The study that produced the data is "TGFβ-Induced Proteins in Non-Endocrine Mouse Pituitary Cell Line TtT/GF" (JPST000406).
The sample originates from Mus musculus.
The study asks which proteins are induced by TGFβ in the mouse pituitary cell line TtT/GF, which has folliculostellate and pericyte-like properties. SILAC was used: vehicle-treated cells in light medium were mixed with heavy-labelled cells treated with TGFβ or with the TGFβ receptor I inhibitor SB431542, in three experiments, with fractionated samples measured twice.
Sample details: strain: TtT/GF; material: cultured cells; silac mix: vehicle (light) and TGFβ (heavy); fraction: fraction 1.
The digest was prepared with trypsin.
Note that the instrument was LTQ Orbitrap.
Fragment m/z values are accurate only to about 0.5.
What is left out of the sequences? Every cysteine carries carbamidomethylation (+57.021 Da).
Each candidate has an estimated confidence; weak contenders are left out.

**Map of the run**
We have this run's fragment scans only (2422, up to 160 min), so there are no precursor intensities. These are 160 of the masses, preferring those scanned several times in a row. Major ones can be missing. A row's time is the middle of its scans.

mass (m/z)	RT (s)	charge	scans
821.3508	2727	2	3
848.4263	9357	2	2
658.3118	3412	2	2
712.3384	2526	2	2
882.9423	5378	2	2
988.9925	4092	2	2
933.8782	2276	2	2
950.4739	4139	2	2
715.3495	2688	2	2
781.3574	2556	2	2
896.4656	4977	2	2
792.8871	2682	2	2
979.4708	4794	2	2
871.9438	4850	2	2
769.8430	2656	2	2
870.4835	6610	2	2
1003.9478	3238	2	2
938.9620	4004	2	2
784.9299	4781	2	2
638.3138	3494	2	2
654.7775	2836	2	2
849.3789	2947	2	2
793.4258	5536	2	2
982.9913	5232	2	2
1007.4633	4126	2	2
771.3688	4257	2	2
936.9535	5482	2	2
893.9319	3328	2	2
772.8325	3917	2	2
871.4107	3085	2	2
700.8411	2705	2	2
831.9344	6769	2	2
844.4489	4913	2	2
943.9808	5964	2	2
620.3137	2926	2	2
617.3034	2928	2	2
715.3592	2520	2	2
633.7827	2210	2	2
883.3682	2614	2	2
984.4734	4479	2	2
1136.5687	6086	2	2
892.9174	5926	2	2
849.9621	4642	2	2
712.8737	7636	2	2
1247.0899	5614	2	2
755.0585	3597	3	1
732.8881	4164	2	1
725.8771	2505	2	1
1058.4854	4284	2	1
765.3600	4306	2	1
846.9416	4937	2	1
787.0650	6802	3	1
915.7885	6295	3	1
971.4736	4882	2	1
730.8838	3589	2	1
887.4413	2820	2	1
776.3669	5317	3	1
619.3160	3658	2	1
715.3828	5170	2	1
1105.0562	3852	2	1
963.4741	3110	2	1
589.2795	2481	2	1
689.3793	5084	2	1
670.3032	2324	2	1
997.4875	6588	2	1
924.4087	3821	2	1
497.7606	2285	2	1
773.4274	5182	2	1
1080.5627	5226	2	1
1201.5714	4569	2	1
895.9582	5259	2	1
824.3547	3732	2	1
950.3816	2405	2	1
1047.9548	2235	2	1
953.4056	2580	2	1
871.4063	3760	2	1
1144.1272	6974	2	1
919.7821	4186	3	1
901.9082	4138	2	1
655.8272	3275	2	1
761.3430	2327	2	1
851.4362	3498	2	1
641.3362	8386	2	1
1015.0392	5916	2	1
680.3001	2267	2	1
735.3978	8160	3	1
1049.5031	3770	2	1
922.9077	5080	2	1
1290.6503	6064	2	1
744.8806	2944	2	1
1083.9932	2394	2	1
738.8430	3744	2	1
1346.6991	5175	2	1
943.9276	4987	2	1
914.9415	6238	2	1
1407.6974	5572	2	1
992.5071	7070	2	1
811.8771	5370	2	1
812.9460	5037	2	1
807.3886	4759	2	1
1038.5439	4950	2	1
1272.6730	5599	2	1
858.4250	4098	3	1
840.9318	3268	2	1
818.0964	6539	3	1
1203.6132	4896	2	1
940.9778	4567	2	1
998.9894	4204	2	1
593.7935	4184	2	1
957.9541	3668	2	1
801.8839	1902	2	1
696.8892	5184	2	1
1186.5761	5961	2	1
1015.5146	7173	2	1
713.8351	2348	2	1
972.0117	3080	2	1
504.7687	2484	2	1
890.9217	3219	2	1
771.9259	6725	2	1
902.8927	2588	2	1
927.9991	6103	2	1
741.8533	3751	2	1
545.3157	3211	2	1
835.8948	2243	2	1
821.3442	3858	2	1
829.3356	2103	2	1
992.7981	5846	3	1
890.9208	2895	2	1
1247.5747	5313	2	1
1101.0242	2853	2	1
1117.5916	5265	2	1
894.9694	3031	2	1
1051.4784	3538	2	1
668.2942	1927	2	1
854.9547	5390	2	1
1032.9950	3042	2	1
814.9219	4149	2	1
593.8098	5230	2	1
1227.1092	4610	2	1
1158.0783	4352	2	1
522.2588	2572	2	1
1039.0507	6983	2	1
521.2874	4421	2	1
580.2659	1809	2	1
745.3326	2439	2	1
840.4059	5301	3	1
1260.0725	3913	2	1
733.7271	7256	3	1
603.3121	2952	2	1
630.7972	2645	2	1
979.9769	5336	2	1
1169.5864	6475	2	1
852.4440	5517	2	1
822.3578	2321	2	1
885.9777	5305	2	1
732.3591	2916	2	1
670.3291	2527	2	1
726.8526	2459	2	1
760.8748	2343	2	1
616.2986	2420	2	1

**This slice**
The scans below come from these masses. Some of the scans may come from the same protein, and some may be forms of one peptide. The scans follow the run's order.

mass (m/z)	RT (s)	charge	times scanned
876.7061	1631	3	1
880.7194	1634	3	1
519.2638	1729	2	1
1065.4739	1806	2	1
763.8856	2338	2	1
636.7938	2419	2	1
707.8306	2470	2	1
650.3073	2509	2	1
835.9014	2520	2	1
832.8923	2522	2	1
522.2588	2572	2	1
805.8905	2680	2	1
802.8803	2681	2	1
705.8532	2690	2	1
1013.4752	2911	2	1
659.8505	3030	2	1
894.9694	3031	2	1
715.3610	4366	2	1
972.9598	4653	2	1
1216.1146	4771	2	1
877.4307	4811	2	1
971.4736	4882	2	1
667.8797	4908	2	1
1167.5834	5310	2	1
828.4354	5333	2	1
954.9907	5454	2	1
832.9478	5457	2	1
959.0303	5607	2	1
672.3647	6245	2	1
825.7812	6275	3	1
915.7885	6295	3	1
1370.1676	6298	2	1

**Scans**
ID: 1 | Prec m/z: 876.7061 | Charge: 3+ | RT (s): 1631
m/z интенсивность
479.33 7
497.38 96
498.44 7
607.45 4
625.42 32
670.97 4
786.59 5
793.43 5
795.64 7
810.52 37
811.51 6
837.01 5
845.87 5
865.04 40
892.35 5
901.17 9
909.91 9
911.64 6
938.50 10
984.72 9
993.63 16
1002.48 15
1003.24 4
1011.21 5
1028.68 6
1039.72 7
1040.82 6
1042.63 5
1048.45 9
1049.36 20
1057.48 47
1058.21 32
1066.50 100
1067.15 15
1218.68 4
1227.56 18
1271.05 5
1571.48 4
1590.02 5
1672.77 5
Sequence: EDGNEEDKENQGDETQGQQPPQR
Confidence in the match: 0.90
Fragment assignments: 497.38 is y4, 625.42 is y5, 810.52 is y7, 1039.72 is y9, 670.97 is y12 2+, 1042.63 is y18 2+, 845.87 is b15 2+, 909.91 is b16 2+, 1002.48 is b18 2+, 1066.50 is b19 2+, 1227.56 is b22 2+, 479.33 is y4-H2O, 607.45 is y5-H2O, 793.43 is y7-NH3, 911.64 is y16-H2O 2+, 786.59 is b14-H2O 2+, 1672.77 is b15-H2O, 837.01 is b15-H2O 2+, 901.17 is b16-H2O 2+, 993.63 is b18-H2O 2+, 1057.48 is b19-H2O 2+, 1218.68 is b22-H2O 2+, 938.50 is y8 or b17 2+, 498.44 is y4 13C, 811.51 is y7 13C, 1040.82 is y9 13C

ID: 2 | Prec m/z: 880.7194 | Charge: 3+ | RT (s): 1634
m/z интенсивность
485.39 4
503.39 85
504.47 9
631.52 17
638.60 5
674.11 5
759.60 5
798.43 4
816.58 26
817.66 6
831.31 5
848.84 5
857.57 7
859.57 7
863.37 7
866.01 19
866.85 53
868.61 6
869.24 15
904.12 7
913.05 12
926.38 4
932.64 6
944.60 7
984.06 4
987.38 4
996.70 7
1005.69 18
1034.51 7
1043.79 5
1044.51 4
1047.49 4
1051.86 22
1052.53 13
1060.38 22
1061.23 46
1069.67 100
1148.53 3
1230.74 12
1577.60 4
Sequence: EDGNEEDK(+6.02)ENQGDETQGQQPPQR(+6.02)
Confidence in the match: 0.99
Fragment assignments: 503.39 is y4, 631.52 is y5, 759.60 is y6, 816.58 is y7, 944.60 is y8, 674.11 is y12 2+, 859.57 is y15 2+, 984.06 is y17 2+, 1052.53 is b9, 848.84 is b15 2+, 913.05 is b16 2+, 1005.69 is b18 2+, 1069.67 is b19 2+, 1230.74 is b22 2+, 485.39 is y4-H2O, 1034.51 is b9-H2O, 1148.53 is b10-H2O, 1577.60 is b14-H2O, 904.12 is b16-H2O 2+, 932.64 is b17-H2O 2+, 1060.38 is b19-H2O 2+, 504.47 is y4 13C, 817.66 is y7 13C

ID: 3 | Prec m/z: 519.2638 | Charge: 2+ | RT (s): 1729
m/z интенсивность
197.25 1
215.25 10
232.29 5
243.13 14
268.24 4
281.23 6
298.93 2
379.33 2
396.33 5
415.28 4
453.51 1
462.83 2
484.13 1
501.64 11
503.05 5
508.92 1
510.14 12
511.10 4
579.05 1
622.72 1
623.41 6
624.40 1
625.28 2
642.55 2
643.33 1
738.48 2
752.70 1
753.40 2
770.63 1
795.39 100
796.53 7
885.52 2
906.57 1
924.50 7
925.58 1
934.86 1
Sequence: LEGDNIQDK(+6.02)
Confidence in the match: 0.99
Fragment assignments: 268.24 is y2, 396.33 is y3, 623.41 is y5, 795.39 is y7, 924.50 is y8, 462.83 is y8 2+, 243.13 is b2, 415.28 is b4, 642.55 is b6, 885.52 is b8, 753.40 is b7-NH3, 215.25 is a2, 510.14 is prec-H2O 2+, 796.53 is y7 13C, 925.58 is y8 13C

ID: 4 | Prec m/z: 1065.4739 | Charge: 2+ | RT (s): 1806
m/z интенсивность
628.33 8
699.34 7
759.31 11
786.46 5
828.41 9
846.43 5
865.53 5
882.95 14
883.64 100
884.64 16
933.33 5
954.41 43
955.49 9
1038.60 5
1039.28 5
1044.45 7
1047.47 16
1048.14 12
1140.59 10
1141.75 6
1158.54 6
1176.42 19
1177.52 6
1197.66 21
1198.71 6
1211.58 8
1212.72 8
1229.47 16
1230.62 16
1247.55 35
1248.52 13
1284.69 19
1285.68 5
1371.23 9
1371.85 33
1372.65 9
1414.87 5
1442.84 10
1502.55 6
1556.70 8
Sequence: VTDEENASSGADAPSASDTTAK(+6.02)
Confidence in the match: 0.99
Fragment assignments: 628.33 is y6, 699.34 is y7, 786.46 is y8, 883.64 is y9, 954.41 is y10, 1140.59 is y12, 1197.66 is y13, 1284.69 is y14, 1371.85 is y15, 1442.84 is y16, 1556.70 is y17, 759.31 is b7, 846.43 is b8, 933.33 is b9, 1176.42 is b12, 1247.55 is b13, 1502.55 is b16, 865.53 is y9-H2O, 828.41 is b8-H2O, 1044.45 is b11-NH3, 1158.54 is b12-H2O, 1229.47 is b13-H2O, 1230.62 is b13-NH3, 884.64 is y9 13C, 955.49 is y10 13C, 1141.75 is y12 13C, 1177.52 is b12 13C, 1198.71 is y13 13C, 1248.52 is b13 13C, 1285.68 is y14 13C, 1372.65 is y15 13C

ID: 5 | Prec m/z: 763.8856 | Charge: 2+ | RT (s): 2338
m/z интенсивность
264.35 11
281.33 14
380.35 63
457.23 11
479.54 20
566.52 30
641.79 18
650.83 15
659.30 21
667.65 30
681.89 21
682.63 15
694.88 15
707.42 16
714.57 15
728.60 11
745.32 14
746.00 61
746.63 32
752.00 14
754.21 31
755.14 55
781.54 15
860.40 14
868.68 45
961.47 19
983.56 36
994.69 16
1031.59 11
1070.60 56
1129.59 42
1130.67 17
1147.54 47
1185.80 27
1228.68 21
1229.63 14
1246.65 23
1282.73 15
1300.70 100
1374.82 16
Sequence: ILDDSDSNTSVVQK(+6.02)
Confidence in the match: 0.99
Fragment assignments: 281.33 is y2, 380.35 is y3, 479.54 is y4, 566.52 is y5, 667.65 is y6, 781.54 is y7, 868.68 is y8, 983.56 is y9, 1070.60 is y10, 1185.80 is y11, 1300.70 is y12, 650.83 is y12 2+, 707.42 is y13 2+, 457.23 is b4, 659.30 is b6, 746.63 is b7, 860.40 is b8, 961.47 is b9, 1147.54 is b11, 1246.65 is b12, 1374.82 is b13, 264.35 is y2-NH3, 1282.73 is y12-H2O, 1031.59 is b10-NH3, 1129.59 is b11-H2O, 1228.68 is b12-H2O, 755.14 is prec-H2O 2+

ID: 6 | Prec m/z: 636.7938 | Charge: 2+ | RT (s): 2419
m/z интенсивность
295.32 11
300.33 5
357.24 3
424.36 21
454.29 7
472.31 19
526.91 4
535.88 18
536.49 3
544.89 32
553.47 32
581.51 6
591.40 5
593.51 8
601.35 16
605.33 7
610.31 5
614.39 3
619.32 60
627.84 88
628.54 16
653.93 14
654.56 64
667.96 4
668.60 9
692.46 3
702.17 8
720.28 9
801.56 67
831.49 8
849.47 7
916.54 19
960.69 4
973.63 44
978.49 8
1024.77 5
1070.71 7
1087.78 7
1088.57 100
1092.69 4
Sequence: ALDGDFTEENR(+6.02)
Confidence in the match: 0.99
Fragment assignments: 295.32 is y2, 424.36 is y3, 553.47 is y4, 654.56 is y5, 801.56 is y6, 916.54 is y7, 973.63 is y8, 1088.57 is y9, 544.89 is y9 2+, 300.33 is b3, 357.24 is b4, 472.31 is b5, 619.32 is b6, 720.28 is b7, 849.47 is b8, 978.49 is b9, 1092.69 is b10, 1070.71 is y9-H2O, 535.88 is y9-H2O 2+, 454.29 is b5-H2O, 831.49 is b8-H2O, 960.69 is b9-H2O, 591.40 is a6, 692.46 is a7, 601.35 is b6-H2O or y10 2+, 627.84 is prec-H2O 2+

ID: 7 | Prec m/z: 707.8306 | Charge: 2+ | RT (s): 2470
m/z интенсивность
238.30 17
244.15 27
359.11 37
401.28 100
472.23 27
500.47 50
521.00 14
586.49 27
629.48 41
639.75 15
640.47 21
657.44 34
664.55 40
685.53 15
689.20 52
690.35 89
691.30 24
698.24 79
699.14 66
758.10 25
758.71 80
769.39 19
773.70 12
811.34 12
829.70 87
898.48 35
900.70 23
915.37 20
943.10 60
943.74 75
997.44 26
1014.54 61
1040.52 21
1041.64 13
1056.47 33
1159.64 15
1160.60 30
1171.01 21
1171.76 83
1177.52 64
Sequence: NEDLNAEEVYGR(+6.02)
Confidence in the match: 0.99
Fragment assignments: 238.30 is y2, 401.28 is y3, 500.47 is y4, 629.48 is y5, 758.71 is y6, 829.70 is y7, 943.74 is y8, 1056.47 is y9, 1171.76 is y10, 244.15 is b2, 359.11 is b3, 472.23 is b4, 657.44 is b6, 915.37 is b8, 1014.54 is b9, 1177.52 is b10, 640.47 is b6-NH3, 769.39 is b7-NH3, 997.44 is b9-NH3, 1159.64 is b10-H2O, 1160.60 is b10-NH3, 586.49 is b5 or y10 2+

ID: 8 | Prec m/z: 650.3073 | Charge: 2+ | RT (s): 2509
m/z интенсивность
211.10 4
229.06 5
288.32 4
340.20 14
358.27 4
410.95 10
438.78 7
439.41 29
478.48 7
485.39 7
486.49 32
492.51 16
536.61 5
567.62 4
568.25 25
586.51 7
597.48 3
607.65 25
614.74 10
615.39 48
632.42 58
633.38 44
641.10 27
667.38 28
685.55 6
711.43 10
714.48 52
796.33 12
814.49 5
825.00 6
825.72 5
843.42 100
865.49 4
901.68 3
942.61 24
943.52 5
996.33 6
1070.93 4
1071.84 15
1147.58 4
Sequence: EVEVEVESMDK(+6.02)
Confidence in the match: 0.99
Fragment assignments: 486.49 is y4, 615.39 is y5, 714.48 is y6, 843.42 is y7, 942.61 is y8, 1071.84 is y9, 536.61 is y9 2+, 358.27 is b3, 586.51 is b5, 685.55 is b6, 814.49 is b7, 901.68 is b8, 1147.58 is b10, 597.48 is y5-H2O, 825.72 is y7-H2O, 211.10 is b2-H2O, 340.20 is b3-H2O, 439.41 is b4-H2O, 568.25 is b5-H2O, 667.38 is b6-H2O, 943.52 is y8 13C

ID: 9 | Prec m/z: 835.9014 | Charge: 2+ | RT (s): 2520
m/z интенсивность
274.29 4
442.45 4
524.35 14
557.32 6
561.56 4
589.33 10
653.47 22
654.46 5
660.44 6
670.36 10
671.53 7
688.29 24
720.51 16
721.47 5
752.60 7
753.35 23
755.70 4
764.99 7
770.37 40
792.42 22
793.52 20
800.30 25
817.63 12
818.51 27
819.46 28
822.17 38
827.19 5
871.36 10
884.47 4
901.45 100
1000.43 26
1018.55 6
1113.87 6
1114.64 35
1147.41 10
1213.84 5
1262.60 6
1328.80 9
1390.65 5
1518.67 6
Sequence: AAAEDVNVTFEDQQK(+6.02)
Confidence in the match: 0.99
Fragment assignments: 524.35 is y4, 653.47 is y5, 800.30 is y6, 901.45 is y7, 1000.43 is y8, 1114.64 is y9, 1213.84 is y10, 1328.80 is y11, 764.99 is y13 2+, 557.32 is b6, 770.37 is b8, 871.36 is b9, 1018.55 is b10, 1147.41 is b11, 1262.60 is b12, 1390.65 is b13, 1518.67 is b14, 884.47 is y7-NH3, 442.45 is y7-H2O 2+, 720.51 is y12-H2O 2+, 752.60 is b8-H2O, 753.35 is b8-NH3, 827.19 is prec-H2O 2+, 654.46 is y5 13C

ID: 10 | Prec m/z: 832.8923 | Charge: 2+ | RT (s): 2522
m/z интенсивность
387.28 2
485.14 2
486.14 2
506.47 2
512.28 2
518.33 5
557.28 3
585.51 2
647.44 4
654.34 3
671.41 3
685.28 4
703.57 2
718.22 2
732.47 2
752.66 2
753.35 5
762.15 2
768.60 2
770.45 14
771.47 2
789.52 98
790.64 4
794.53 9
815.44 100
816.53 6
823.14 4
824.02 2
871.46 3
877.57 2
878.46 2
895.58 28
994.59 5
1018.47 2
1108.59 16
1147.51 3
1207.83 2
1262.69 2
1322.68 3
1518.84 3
Relative to scan 9, the neutral mass is about 6.02 Da lighter. Recurring here: scan 9's b6, b8, b9, b11, b12 and b14. Shifted by that mass: scan 9's y4 to 518.33, y5 to 647.44, y6 to 794.53, y7 to 895.58, y8 to 994.59.
Sequence: AAAEDVNVTFEDQQK
Confidence in the match: 0.99
Fragment assignments: 518.33 is y4, 647.44 is y5, 794.53 is y6, 895.58 is y7, 994.59 is y8, 1108.59 is y9, 1207.83 is y10, 1322.68 is y11, 762.15 is y13 2+, 557.28 is b6, 671.41 is b7, 770.45 is b8, 871.46 is b9, 1147.51 is b11, 1262.69 is b12, 1518.84 is b14, 877.57 is y7-H2O, 878.46 is y7-NH3, 654.34 is b7-NH3, 753.35 is b8-NH3, 771.47 is b8 13C

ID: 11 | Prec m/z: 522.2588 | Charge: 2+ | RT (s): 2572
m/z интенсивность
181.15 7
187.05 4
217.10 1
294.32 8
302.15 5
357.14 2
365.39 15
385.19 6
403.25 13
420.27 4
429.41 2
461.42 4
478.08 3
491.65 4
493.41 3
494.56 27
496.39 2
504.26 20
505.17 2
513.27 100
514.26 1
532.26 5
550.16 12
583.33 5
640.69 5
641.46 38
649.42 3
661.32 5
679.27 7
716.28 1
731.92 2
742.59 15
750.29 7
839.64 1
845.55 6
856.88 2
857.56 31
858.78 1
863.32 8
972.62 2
Sequence: ADDTFEALR(+6.02)
Confidence in the match: 0.99
Fragment assignments: 181.15 is y1, 294.32 is y2, 365.39 is y3, 494.56 is y4, 641.46 is y5, 742.59 is y6, 857.56 is y7, 187.05 is b2, 302.15 is b3, 403.25 is b4, 550.16 is b5, 679.27 is b6, 750.29 is b7, 863.32 is b8, 385.19 is b4-H2O, 532.26 is b5-H2O, 661.32 is b6-H2O, 845.55 is b8-H2O, 513.27 is prec-H2O 2+

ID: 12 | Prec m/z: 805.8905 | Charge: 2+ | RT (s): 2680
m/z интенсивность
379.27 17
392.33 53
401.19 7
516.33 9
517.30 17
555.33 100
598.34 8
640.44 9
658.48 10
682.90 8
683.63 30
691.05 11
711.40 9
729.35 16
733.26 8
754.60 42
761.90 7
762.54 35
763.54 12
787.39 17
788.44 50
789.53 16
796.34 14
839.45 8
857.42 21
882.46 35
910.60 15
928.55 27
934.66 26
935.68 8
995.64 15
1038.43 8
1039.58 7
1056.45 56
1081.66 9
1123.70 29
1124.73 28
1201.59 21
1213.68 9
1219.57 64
Sequence: EDLEELQAQYPNR(+6.02)
Confidence in the match: 0.99
Fragment assignments: 392.33 is y3, 555.33 is y4, 754.60 is y6, 882.46 is y7, 995.64 is y8, 729.35 is b6, 857.42 is b7, 928.55 is b8, 1056.45 is b9, 1219.57 is b10, 598.34 is b5-H2O, 711.40 is b6-H2O, 839.45 is b7-H2O, 1201.59 is b10-H2O

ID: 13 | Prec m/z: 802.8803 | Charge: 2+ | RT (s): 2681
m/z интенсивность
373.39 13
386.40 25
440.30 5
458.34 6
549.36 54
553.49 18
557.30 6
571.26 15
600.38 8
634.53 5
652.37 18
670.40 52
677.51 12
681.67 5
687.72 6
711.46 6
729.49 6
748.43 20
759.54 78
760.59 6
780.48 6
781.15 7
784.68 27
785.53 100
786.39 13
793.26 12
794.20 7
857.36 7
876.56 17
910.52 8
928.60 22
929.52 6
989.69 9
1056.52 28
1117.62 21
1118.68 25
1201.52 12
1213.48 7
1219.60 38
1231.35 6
Against scan 12, this peptide measures about 6.02 Da lighter. The peaks in common include scan 12's b6, b7, b8, b9 and b10. Shifted by that mass: that scan's y3 to 386.40, y4 to 549.36, y6 to 748.43, y7 to 876.56, y8 to 989.69.
Sequence: EDLEELQAQYPNR
Confidence in the match: 0.99
Fragment assignments: 386.40 is y3, 549.36 is y4, 677.51 is y5, 748.43 is y6, 876.56 is y7, 989.69 is y8, 1118.68 is y9, 729.49 is b6, 857.36 is b7, 928.60 is b8, 1056.52 is b9, 1219.60 is b10, 711.46 is b6-H2O, 910.52 is b8-H2O, 1201.52 is b10-H2O, 929.52 is b8 13C

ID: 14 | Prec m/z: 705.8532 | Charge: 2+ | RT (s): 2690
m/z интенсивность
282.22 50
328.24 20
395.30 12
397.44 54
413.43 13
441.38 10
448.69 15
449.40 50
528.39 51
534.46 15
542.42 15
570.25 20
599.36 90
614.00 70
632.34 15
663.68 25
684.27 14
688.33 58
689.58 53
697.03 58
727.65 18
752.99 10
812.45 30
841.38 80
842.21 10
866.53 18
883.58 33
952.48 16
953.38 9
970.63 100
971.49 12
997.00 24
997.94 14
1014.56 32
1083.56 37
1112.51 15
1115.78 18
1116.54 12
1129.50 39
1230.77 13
Sequence: VDILENQAMDTR(+6.02)
Confidence in the match: 0.99
Fragment assignments: 282.22 is y2, 397.44 is y3, 528.39 is y4, 599.36 is y5, 727.65 is y6, 841.38 is y7, 970.63 is y8, 1083.56 is y9, 328.24 is b3, 441.38 is b4, 570.25 is b5, 684.27 is b6, 812.45 is b7, 883.58 is b8, 1014.56 is b9, 1129.50 is b10, 1230.77 is b11, 952.48 is y8-H2O, 866.53 is b8-NH3, 1112.51 is b10-NH3, 413.43 is a4, 542.42 is a5 or y9 2+, 697.03 is prec-H2O 2+, 842.21 is y7 13C, 953.38 is y8-H2O 13C, 971.49 is y8 13C

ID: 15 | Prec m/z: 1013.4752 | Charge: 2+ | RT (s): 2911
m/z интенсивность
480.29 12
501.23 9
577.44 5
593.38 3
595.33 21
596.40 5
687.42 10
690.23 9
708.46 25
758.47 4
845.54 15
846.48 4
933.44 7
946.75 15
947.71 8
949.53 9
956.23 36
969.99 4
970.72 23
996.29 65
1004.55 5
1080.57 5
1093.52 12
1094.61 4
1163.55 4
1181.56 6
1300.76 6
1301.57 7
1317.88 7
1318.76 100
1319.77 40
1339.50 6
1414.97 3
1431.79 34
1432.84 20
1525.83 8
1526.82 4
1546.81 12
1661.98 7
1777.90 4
Sequence: DK(+6.02)DDDLPQFTSAGESFNK(+6.02)
Confidence in the match: 0.99
Fragment assignments: 501.23 is y4, 687.42 is y6, 758.47 is y7, 845.54 is y8, 946.75 is y9, 1093.52 is y10, 1318.76 is y12, 1431.79 is y13, 1546.81 is y14, 1661.98 is y15, 956.23 is y17 2+, 480.29 is b4, 595.33 is b5, 708.46 is b6, 933.44 is b8, 1080.57 is b9, 1181.56 is b10, 1339.50 is b12, 1525.83 is b14, 1300.76 is y12-H2O, 1301.57 is y12-NH3, 1414.97 is y13-NH3, 577.44 is b5-H2O, 1163.55 is b10-H2O, 690.23 is b6-H2O or b13-H2O 2+, 1004.55 is prec-H2O 2+, 596.40 is b5 13C, 846.48 is y8 13C, 947.71 is y9 13C, 1094.61 is y10 13C, 1319.77 is y12 13C, 1432.84 is y13 13C, 1526.82 is b14 13C

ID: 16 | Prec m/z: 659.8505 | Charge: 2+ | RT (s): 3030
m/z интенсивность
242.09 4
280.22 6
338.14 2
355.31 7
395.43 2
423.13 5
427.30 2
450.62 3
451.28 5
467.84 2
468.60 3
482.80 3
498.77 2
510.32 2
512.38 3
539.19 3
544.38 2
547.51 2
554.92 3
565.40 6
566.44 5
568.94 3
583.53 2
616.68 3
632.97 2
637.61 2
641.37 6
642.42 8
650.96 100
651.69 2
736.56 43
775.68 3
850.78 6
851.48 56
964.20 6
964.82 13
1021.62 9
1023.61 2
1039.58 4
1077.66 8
Sequence: QLLIDPEDDVR(+6.02)
Confidence in the match: 0.99
Fragment assignments: 280.22 is y2, 510.32 is y4, 736.56 is y6, 851.48 is y7, 964.82 is y8, 482.80 is y8 2+, 1077.66 is y9, 242.09 is b2, 355.31 is b3, 468.60 is b4, 583.53 is b5, 1039.58 is b9, 451.28 is b4-NH3, 565.40 is b5-H2O, 1021.62 is b9-H2O, 650.96 is prec-H2O 2+

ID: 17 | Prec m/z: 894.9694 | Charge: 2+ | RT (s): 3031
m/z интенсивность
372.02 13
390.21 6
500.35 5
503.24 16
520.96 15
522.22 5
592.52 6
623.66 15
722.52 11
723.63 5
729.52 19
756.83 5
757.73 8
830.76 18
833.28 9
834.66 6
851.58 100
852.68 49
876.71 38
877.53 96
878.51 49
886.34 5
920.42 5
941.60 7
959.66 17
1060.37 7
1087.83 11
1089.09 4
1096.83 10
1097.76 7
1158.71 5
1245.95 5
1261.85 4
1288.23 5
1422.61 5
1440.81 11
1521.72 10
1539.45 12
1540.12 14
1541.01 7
Sequence: LEGEDSAQETPIGLVPK(+6.02)
Confidence in the match: 0.99
Fragment assignments: 729.52 is y7, 830.76 is y8, 1087.83 is y10, 1158.71 is y11, 1245.95 is y12, 623.66 is y12 2+, 1060.37 is b10, 1440.81 is b14, 1540.12 is b15, 1521.72 is b15-H2O, 959.66 is y9 or b9, 886.34 is prec-H2O 2+, 1541.01 is b15 13C

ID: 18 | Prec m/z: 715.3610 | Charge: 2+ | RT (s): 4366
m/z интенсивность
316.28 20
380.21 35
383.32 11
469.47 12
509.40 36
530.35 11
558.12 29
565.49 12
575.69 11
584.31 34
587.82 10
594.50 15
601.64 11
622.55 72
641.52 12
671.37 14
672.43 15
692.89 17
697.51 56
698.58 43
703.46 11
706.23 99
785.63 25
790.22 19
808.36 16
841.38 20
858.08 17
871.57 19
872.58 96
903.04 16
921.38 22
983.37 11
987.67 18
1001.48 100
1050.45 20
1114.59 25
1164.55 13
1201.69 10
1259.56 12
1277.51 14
Sequence: ADEIESYLENLK(+6.02)
Confidence in the match: 0.99
Fragment assignments: 380.21 is y3, 509.40 is y4, 785.63 is y6, 872.58 is y7, 1001.48 is y8, 1114.59 is y9, 316.28 is b3, 558.12 is b5, 808.36 is b7, 921.38 is b8, 1050.45 is b9, 1164.55 is b10, 1277.51 is b11, 790.22 is b7-H2O, 1259.56 is b11-H2O, 530.35 is a5, 622.55 is y5 or y10 2+, 706.23 is prec-H2O 2+

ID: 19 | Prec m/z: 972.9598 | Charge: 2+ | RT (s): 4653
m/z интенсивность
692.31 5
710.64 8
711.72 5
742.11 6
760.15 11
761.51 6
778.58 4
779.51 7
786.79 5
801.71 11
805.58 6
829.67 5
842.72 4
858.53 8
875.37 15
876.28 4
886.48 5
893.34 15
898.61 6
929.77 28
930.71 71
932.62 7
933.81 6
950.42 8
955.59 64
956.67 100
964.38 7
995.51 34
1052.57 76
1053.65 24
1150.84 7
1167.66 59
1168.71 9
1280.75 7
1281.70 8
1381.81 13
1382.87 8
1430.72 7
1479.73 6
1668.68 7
Sequence: FGMLDTIDGPGMEDTALR(+6.02)
Confidence in the match: 0.99
Fragment assignments: 710.64 is y6, 898.61 is y8, 995.51 is y9, 1052.57 is y10, 1167.66 is y11, 1280.75 is y12, 1381.81 is y13, 805.58 is y15 2+, 778.58 is b7, 893.34 is b8, 950.42 is b9, 692.31 is y6-H2O, 875.37 is b8-H2O, 932.62 is b9-H2O, 711.72 is y6 13C, 876.28 is b8-H2O 13C, 1053.65 is y10 13C, 1168.71 is y11 13C, 1382.87 is y13 13C

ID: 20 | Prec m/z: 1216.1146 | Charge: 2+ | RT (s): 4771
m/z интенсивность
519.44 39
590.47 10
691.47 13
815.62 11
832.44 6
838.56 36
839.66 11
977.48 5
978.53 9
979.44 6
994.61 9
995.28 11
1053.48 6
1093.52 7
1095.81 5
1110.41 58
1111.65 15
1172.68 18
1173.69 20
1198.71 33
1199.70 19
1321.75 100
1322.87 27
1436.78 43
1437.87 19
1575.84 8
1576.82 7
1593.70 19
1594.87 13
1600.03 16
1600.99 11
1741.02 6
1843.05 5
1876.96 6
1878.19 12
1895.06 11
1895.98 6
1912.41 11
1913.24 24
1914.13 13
Sequence: VLLNDGGYYDPETGVFTAPLAGR(+6.02)
Confidence in the match: 0.99
Fragment assignments: 519.44 is y5, 590.47 is y6, 691.47 is y7, 838.56 is y8, 994.61 is y10, 1095.81 is y11, 1321.75 is y13, 1436.78 is y14, 1600.03 is y15, 1876.96 is y18, 1053.48 is y20 2+, 832.44 is b8, 995.28 is b9, 1593.70 is b15, 1741.02 is b16, 815.62 is b8-NH3, 977.48 is b9-H2O, 978.53 is b9-NH3, 1093.52 is b10-NH3, 1575.84 is b15-H2O, 1895.06 is b18-H2O, 1110.41 is b10 or y21 2+, 839.66 is y8 13C, 979.44 is b9-NH3 13C, 1322.87 is y13 13C, 1437.87 is y14 13C, 1594.87 is b15 13C, 1600.99 is y15 13C

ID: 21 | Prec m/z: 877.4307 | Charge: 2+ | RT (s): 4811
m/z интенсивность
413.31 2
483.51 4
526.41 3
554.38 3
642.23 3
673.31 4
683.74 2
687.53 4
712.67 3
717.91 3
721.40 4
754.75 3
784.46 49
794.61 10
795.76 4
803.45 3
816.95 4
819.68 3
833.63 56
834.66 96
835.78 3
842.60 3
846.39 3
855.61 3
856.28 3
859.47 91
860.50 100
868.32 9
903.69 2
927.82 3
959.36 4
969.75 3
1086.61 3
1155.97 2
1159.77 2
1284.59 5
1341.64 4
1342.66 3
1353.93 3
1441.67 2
Sequence: DAPEGGFDAVLQAAVCK(+6.02)
Confidence in the match: 0.99
Fragment assignments: 554.38 is y5, 1284.59 is y12, 1341.64 is y13, 784.46 is y15 2+, 413.31 is b4, 860.50 is b9, 959.36 is b10, 1441.67 is b15, 868.32 is prec-H2O 2+

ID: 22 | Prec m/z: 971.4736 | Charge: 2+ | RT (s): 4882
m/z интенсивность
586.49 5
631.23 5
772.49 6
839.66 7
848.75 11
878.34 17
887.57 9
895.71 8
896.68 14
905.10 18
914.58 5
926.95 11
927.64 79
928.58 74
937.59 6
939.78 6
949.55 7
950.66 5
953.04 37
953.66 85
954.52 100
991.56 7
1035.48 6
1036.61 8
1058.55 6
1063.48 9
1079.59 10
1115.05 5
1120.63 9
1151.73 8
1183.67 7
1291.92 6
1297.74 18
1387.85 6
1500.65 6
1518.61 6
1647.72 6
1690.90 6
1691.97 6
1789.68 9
Sequence: EADESLNFEEQILEAAK(+6.02)
Confidence in the match: 0.90
Fragment assignments: 1036.61 is y9, 1183.67 is y10, 1297.74 is y11, 1035.48 is b9, 1518.61 is b13, 1647.72 is b14, 1789.68 is b16, 1500.65 is b13-H2O, 878.34 is a8, 1690.90 is a15

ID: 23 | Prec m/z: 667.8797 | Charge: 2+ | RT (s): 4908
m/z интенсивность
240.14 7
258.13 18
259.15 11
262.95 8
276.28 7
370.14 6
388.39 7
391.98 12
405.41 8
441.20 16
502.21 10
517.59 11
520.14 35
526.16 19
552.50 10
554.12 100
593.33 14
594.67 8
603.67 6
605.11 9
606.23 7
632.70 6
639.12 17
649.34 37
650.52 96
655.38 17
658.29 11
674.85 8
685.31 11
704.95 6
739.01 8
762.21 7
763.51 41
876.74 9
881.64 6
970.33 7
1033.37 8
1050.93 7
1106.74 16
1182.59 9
Sequence: EVDDLIGDIVLK(+6.02)
Confidence in the match: 0.99
Fragment assignments: 593.33 is y5, 650.52 is y6, 763.51 is y7, 876.74 is y8, 1106.74 is y10, 603.67 is y11 2+, 685.31 is b6, 970.33 is b9, 1182.59 is b11, 441.20 is b4-H2O, 554.12 is y10 2+ or b5-H2O

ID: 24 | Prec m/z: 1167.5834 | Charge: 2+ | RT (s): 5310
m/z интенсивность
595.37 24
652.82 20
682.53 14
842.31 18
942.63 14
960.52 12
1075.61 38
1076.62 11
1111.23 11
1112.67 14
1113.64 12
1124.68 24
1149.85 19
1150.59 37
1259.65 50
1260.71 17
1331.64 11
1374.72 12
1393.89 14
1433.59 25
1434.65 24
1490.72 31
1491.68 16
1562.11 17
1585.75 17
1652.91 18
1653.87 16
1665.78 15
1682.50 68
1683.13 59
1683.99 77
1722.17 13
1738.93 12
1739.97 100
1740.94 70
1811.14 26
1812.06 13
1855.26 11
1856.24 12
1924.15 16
Sequence: IPEALAGPPNDFGLFLSDDDPK(+6.02)
Confidence in the match: 0.99
Fragment assignments: 682.53 is y6, 1112.67 is y10, 1259.65 is y11, 1374.72 is y12, 1585.75 is y14, 1682.50 is y15, 842.31 is y15 2+, 1811.14 is y17, 1924.15 is y18, 1111.23 is y21 2+, 960.52 is b10, 1075.61 is b11, 1652.91 is b16, 1665.78 is y15-NH3, 595.37 is y5 or b6, 942.63 is y8 or b10-H2O, 1739.97 is y16 or b17, 1076.62 is b11 13C, 1113.64 is y10 13C, 1260.71 is y11 13C, 1653.87 is b16 13C, 1812.06 is y17 13C

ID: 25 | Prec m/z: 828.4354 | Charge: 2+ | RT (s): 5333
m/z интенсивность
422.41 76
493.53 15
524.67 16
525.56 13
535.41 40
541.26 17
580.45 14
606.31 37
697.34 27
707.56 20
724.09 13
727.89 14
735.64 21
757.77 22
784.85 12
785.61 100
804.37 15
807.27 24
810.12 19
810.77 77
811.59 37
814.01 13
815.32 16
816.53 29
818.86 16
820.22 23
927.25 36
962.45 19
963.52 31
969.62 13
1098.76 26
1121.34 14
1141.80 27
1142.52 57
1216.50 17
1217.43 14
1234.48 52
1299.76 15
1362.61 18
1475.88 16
Sequence: LEISDEFSEAIGALR(+6.02)
Confidence in the match: 0.99
Fragment assignments: 422.41 is y4, 535.41 is y5, 606.31 is y6, 735.64 is y7, 969.62 is y9, 1098.76 is y10, 707.56 is y13 2+, 1121.34 is b10, 1234.48 is b11, 1362.61 is b13, 1475.88 is b14, 816.53 is b7-H2O, 1216.50 is b11-H2O, 1217.43 is b11-H2O 13C

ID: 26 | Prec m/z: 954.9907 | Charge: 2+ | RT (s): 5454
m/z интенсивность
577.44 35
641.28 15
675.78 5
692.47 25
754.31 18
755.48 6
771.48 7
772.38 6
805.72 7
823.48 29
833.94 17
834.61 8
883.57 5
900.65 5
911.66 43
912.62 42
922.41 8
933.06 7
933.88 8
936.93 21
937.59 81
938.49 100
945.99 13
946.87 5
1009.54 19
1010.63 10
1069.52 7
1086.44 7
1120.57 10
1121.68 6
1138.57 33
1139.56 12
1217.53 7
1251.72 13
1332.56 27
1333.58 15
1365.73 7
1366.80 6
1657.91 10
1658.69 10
Sequence: LEGPFNIESVMDPIDVK(+6.02)
Confidence in the match: 0.99
Fragment assignments: 577.44 is y5, 692.47 is y6, 823.48 is y7, 922.41 is y8, 1009.54 is y9, 1138.57 is y10, 1251.72 is y11, 1365.73 is y12, 805.72 is y14 2+, 833.94 is y15 2+, 771.48 is b7, 900.65 is b8, 1217.53 is b11, 1332.56 is b12, 1657.91 is b15, 1120.57 is y10-H2O, 641.28 is b6-NH3, 754.31 is b7-NH3, 883.57 is b8-NH3, 1069.52 is b10-NH3, 945.99 is prec-H2O 2+, 755.48 is b7-NH3 13C, 1010.63 is y9 13C, 1139.56 is y10 13C, 1333.58 is b12 13C, 1366.80 is y12 13C

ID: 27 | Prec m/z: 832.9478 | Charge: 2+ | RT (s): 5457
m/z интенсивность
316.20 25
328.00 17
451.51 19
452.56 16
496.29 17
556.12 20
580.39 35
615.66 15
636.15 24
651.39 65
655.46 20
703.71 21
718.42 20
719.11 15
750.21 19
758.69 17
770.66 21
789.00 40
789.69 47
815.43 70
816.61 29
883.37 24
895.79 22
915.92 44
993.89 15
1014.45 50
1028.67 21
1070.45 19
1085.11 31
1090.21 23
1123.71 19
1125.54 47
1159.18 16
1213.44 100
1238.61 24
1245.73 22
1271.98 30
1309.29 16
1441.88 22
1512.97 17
Sequence: LLEALDDMLAQDIAK(+6.02)
Confidence in the match: 0.99
Fragment assignments: 580.39 is y5, 651.39 is y6, 1125.54 is y10, 1238.61 is y11, 655.46 is b6, 1014.45 is b9, 1213.44 is b11, 1441.88 is b13, 1512.97 is b14, 883.37 is b8-H2O

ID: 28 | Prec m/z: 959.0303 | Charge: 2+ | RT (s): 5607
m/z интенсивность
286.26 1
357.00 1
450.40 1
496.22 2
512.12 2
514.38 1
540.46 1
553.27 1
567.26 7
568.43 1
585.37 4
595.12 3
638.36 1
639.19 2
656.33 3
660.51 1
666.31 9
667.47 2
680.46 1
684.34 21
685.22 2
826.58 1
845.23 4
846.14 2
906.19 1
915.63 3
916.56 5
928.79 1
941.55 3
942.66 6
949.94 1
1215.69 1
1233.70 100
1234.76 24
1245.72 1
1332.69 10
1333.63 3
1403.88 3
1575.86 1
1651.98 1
Sequence: EVLGDAVPDDILTEAILK(+6.02)
Confidence in the match: 0.99
Fragment assignments: 450.40 is y4, 680.46 is y6, 1233.70 is y11, 1332.69 is y12, 1403.88 is y13, 845.23 is y16 2+, 585.37 is b6, 684.34 is b7, 1215.69 is y11-H2O, 496.22 is b5-H2O, 567.26 is b6-H2O, 666.31 is b7-H2O, 656.33 is a7, 568.43 is b6-H2O 13C, 667.47 is b7-H2O 13C, 685.22 is b7 13C, 1234.76 is y11 13C, 1333.63 is y12 13C

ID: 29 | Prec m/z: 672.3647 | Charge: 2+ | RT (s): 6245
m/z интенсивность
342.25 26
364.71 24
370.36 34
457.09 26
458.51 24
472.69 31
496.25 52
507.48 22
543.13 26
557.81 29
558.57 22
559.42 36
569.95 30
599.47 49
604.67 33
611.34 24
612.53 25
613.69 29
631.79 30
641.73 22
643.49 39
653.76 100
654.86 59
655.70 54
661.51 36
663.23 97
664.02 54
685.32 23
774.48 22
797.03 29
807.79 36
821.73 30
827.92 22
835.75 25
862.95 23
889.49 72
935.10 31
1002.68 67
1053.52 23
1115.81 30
Sequence: LDILDMFTEIK(+6.02)
Confidence in the match: 0.99
Fragment assignments: 496.25 is y4, 643.49 is y5, 774.48 is y6, 889.49 is y7, 1002.68 is y8, 1115.81 is y9, 342.25 is b3, 663.23 is prec-H2O 2+

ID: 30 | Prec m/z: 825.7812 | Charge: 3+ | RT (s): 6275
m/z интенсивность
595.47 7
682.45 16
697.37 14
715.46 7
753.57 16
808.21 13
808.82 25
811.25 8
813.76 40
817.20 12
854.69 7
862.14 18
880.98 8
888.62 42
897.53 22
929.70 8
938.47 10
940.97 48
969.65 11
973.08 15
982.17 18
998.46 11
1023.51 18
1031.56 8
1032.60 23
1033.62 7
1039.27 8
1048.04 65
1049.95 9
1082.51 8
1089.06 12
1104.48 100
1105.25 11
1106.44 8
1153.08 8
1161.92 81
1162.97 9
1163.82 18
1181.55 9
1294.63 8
Sequence: GVAALTSDPAVQAIVLDTASDVLDK(+6.02)
Confidence in the match: 0.99
Fragment assignments: 595.47 is y5, 682.45 is y6, 753.57 is y7, 854.69 is y8, 969.65 is y9, 1082.51 is y10, 880.98 is y17 2+, 938.47 is y18 2+, 982.17 is y19 2+, 1032.60 is y20 2+, 1089.06 is y21 2+, 715.46 is b8, 862.14 is b18 2+, 897.53 is b19 2+, 940.97 is b20 2+, 1048.04 is b22 2+, 1104.48 is b23 2+, 1161.92 is b24 2+, 929.70 is y18-H2O 2+, 888.62 is b19-H2O 2+, 1039.27 is b22-H2O 2+, 697.37 is b8-H2O or b15 2+, 1163.82 is y11-H2O or b13-H2O, 1181.55 is y11 or b13, 1294.63 is y12 or b14

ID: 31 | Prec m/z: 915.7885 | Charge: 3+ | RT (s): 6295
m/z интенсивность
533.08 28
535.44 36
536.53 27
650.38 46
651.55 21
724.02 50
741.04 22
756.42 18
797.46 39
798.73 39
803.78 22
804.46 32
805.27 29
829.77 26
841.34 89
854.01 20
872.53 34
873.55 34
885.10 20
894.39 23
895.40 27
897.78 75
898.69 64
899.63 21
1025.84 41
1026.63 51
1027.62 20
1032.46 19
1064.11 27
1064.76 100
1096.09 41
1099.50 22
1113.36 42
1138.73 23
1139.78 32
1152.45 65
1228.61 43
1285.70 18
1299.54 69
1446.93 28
Sequence: QCPIMDPAWEAPEGVPIDAIIFGGR(+6.02)
Confidence in the match: 0.60
Fragment assignments: 1064.76 is y10, 533.08 is y10 2+, 1446.93 is y14, 724.02 is y14 2+, 1099.50 is b9, 1228.61 is b10, 1299.54 is b11, 841.34 is b15 2+, 1096.09 is b20 2+, 1152.45 is b21 2+, 895.40 is b8-H2O, 650.38 is y6-H2O or b11 2+

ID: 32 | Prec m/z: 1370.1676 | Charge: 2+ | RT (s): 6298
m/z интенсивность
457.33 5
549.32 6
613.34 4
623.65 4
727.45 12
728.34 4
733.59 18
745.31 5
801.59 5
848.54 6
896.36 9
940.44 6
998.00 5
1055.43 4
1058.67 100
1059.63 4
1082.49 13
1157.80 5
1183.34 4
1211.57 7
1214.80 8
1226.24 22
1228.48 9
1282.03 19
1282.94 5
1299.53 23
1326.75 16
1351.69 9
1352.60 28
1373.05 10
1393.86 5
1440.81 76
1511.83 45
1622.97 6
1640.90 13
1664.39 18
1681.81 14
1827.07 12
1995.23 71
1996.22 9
Sequence: QCPIMDPAWEAPEGVPIDAIIFGGR
Confidence in the match: 0.99
Fragment assignments: 549.32 is y5, 733.59 is y7, 848.54 is y8, 1058.67 is y10, 1157.80 is y11, 1214.80 is y12, 1440.81 is y14, 1511.83 is y15, 1640.90 is y16, 1827.07 is y17, 1995.23 is y19, 998.00 is y19 2+, 1055.43 is y20 2+, 1226.24 is y23 2+, 745.31 is b6, 1228.48 is b10, 1299.53 is b11, 1681.81 is b15, 1326.75 is y13-NH3, 1622.97 is y16-H2O, 613.34 is b5-NH3, 727.45 is b6-H2O, 896.36 is b8-NH3, 1082.49 is b9-NH3, 1211.57 is b10-NH3, 1059.63 is y10 13C, 1996.22 is y19 13C

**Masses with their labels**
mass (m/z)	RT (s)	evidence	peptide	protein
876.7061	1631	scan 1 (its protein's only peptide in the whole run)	EDGNEEDKENQGDETQGQQPPQR	Ybx1 (rests on one peptide)
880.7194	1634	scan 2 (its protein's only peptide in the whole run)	EDGNEEDK(+6.02)ENQGDETQGQQPPQR(+6.02)	Ybx1 (rests on one peptide)
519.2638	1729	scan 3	LEGDNIQDK(+6.02)	Snd1
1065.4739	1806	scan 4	VTDEENASSGADAPSASDTTAK(+6.02)	Ranbp2
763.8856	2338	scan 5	ILDDSDSNTSVVQK(+6.02)	Ranbp2
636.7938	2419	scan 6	ALDGDFTEENR(+6.02)	Tln1
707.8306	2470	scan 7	NEDLNAEEVYGR(+6.02)	Cyp51a1
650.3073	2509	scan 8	EVEVEVESMDK(+6.02)	Snd1
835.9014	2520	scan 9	AAAEDVNVTFEDQQK(+6.02)	Pfdn4
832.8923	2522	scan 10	AAAEDVNVTFEDQQK	Pfdn4
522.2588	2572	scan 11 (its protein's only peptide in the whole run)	ADDTFEALR(+6.02)	Elob (rests on one peptide)
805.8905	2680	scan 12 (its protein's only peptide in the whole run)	EDLEELQAQYPNR(+6.02)	Cyb5r1 (rests on one peptide)
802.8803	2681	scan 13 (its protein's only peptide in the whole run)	EDLEELQAQYPNR	Cyb5r1 (rests on one peptide)
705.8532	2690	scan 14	VDILENQAMDTR(+6.02)	Gstm2
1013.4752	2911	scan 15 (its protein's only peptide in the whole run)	DK(+6.02)DDDLPQFTSAGESFNK(+6.02)	Lap3 (rests on one peptide)
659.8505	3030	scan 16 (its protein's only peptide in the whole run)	QLLIDPEDDVR(+6.02)	Cdh2 (or a close relative) (rests on one peptide)
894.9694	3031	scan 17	LEGEDSAQETPIGLVPK(+6.02)	Pck2
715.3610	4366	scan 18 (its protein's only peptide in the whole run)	ADEIESYLENLK(+6.02)	Tmem87a (rests on one peptide)
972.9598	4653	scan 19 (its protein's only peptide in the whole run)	FGMLDTIDGPGMEDTALR(+6.02)	Mprip (rests on one peptide)
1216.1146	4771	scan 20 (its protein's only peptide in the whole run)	VLLNDGGYYDPETGVFTAPLAGR(+6.02)	Emilin1 (rests on one peptide)
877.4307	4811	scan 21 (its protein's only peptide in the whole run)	DAPEGGFDAVLQAAVCK(+6.02)	Itgb5 (rests on one peptide)
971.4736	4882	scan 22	EADESLNFEEQILEAAK(+6.02)	Tln1
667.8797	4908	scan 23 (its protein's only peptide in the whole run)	EVDDLIGDIVLK(+6.02)	Enpp4 (rests on one peptide)
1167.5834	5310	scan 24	IPEALAGPPNDFGLFLSDDDPK(+6.02)	Tln1
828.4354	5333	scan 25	LEISDEFSEAIGALR(+6.02)	Ehd2
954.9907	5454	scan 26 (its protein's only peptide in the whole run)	LEGPFNIESVMDPIDVK(+6.02)	Gpc4 (or a close relative) (rests on one peptide)
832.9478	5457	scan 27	LLEALDDMLAQDIAK(+6.02)	Ehd2
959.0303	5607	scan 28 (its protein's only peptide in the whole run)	EVLGDAVPDDILTEAILK(+6.02)	Hbs1l (rests on one peptide)
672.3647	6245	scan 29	LDILDMFTEIK(+6.02)	Adss2
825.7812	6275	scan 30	GVAALTSDPAVQAIVLDTASDVLDK(+6.02)	Tln1
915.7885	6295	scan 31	QCPIMDPAWEAPEGVPIDAIIFGGR(+6.02) (uncertain)	Pck2, if the peptide is right
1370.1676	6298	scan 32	QCPIMDPAWEAPEGVPIDAIIFGGR	Pck2

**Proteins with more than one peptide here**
- Scans 3 and 8: 2 peptides of Staphylococcal nuclease domain-containing protein 1 (Snd1, Q78PY7). These scans cover residues 378-386 and 593-603 of its 910 residues.
- Scans 4 and 5: 2 peptides of E3 SUMO-protein ligase RanBP2 (Ranbp2, Q9ERU9). These scans cover residues 721-734 and 2028-2049 of its 3053 residues.
- Scans 6, 22, 24 and 30: 4 peptides of Talin-1 (Tln1, P26039). These scans cover residues 36-57, 1137-1161, 1545-1555 and 2334-2350 of its 2541 residues.
- Scans 17 and 32: 2 peptides of Phosphoenolpyruvate carboxykinase [GTP], mitochondrial (Pck2, Q8BH04). These scans cover residues 430-454 and 562-578 of its 640 residues. Scan 31 may belong here too.
- Scans 25 and 27: 2 peptides of EH domain-containing protein 2 (Ehd2, Q8BH64). These scans cover residues 194-208 and 378-392 of its 543 residues.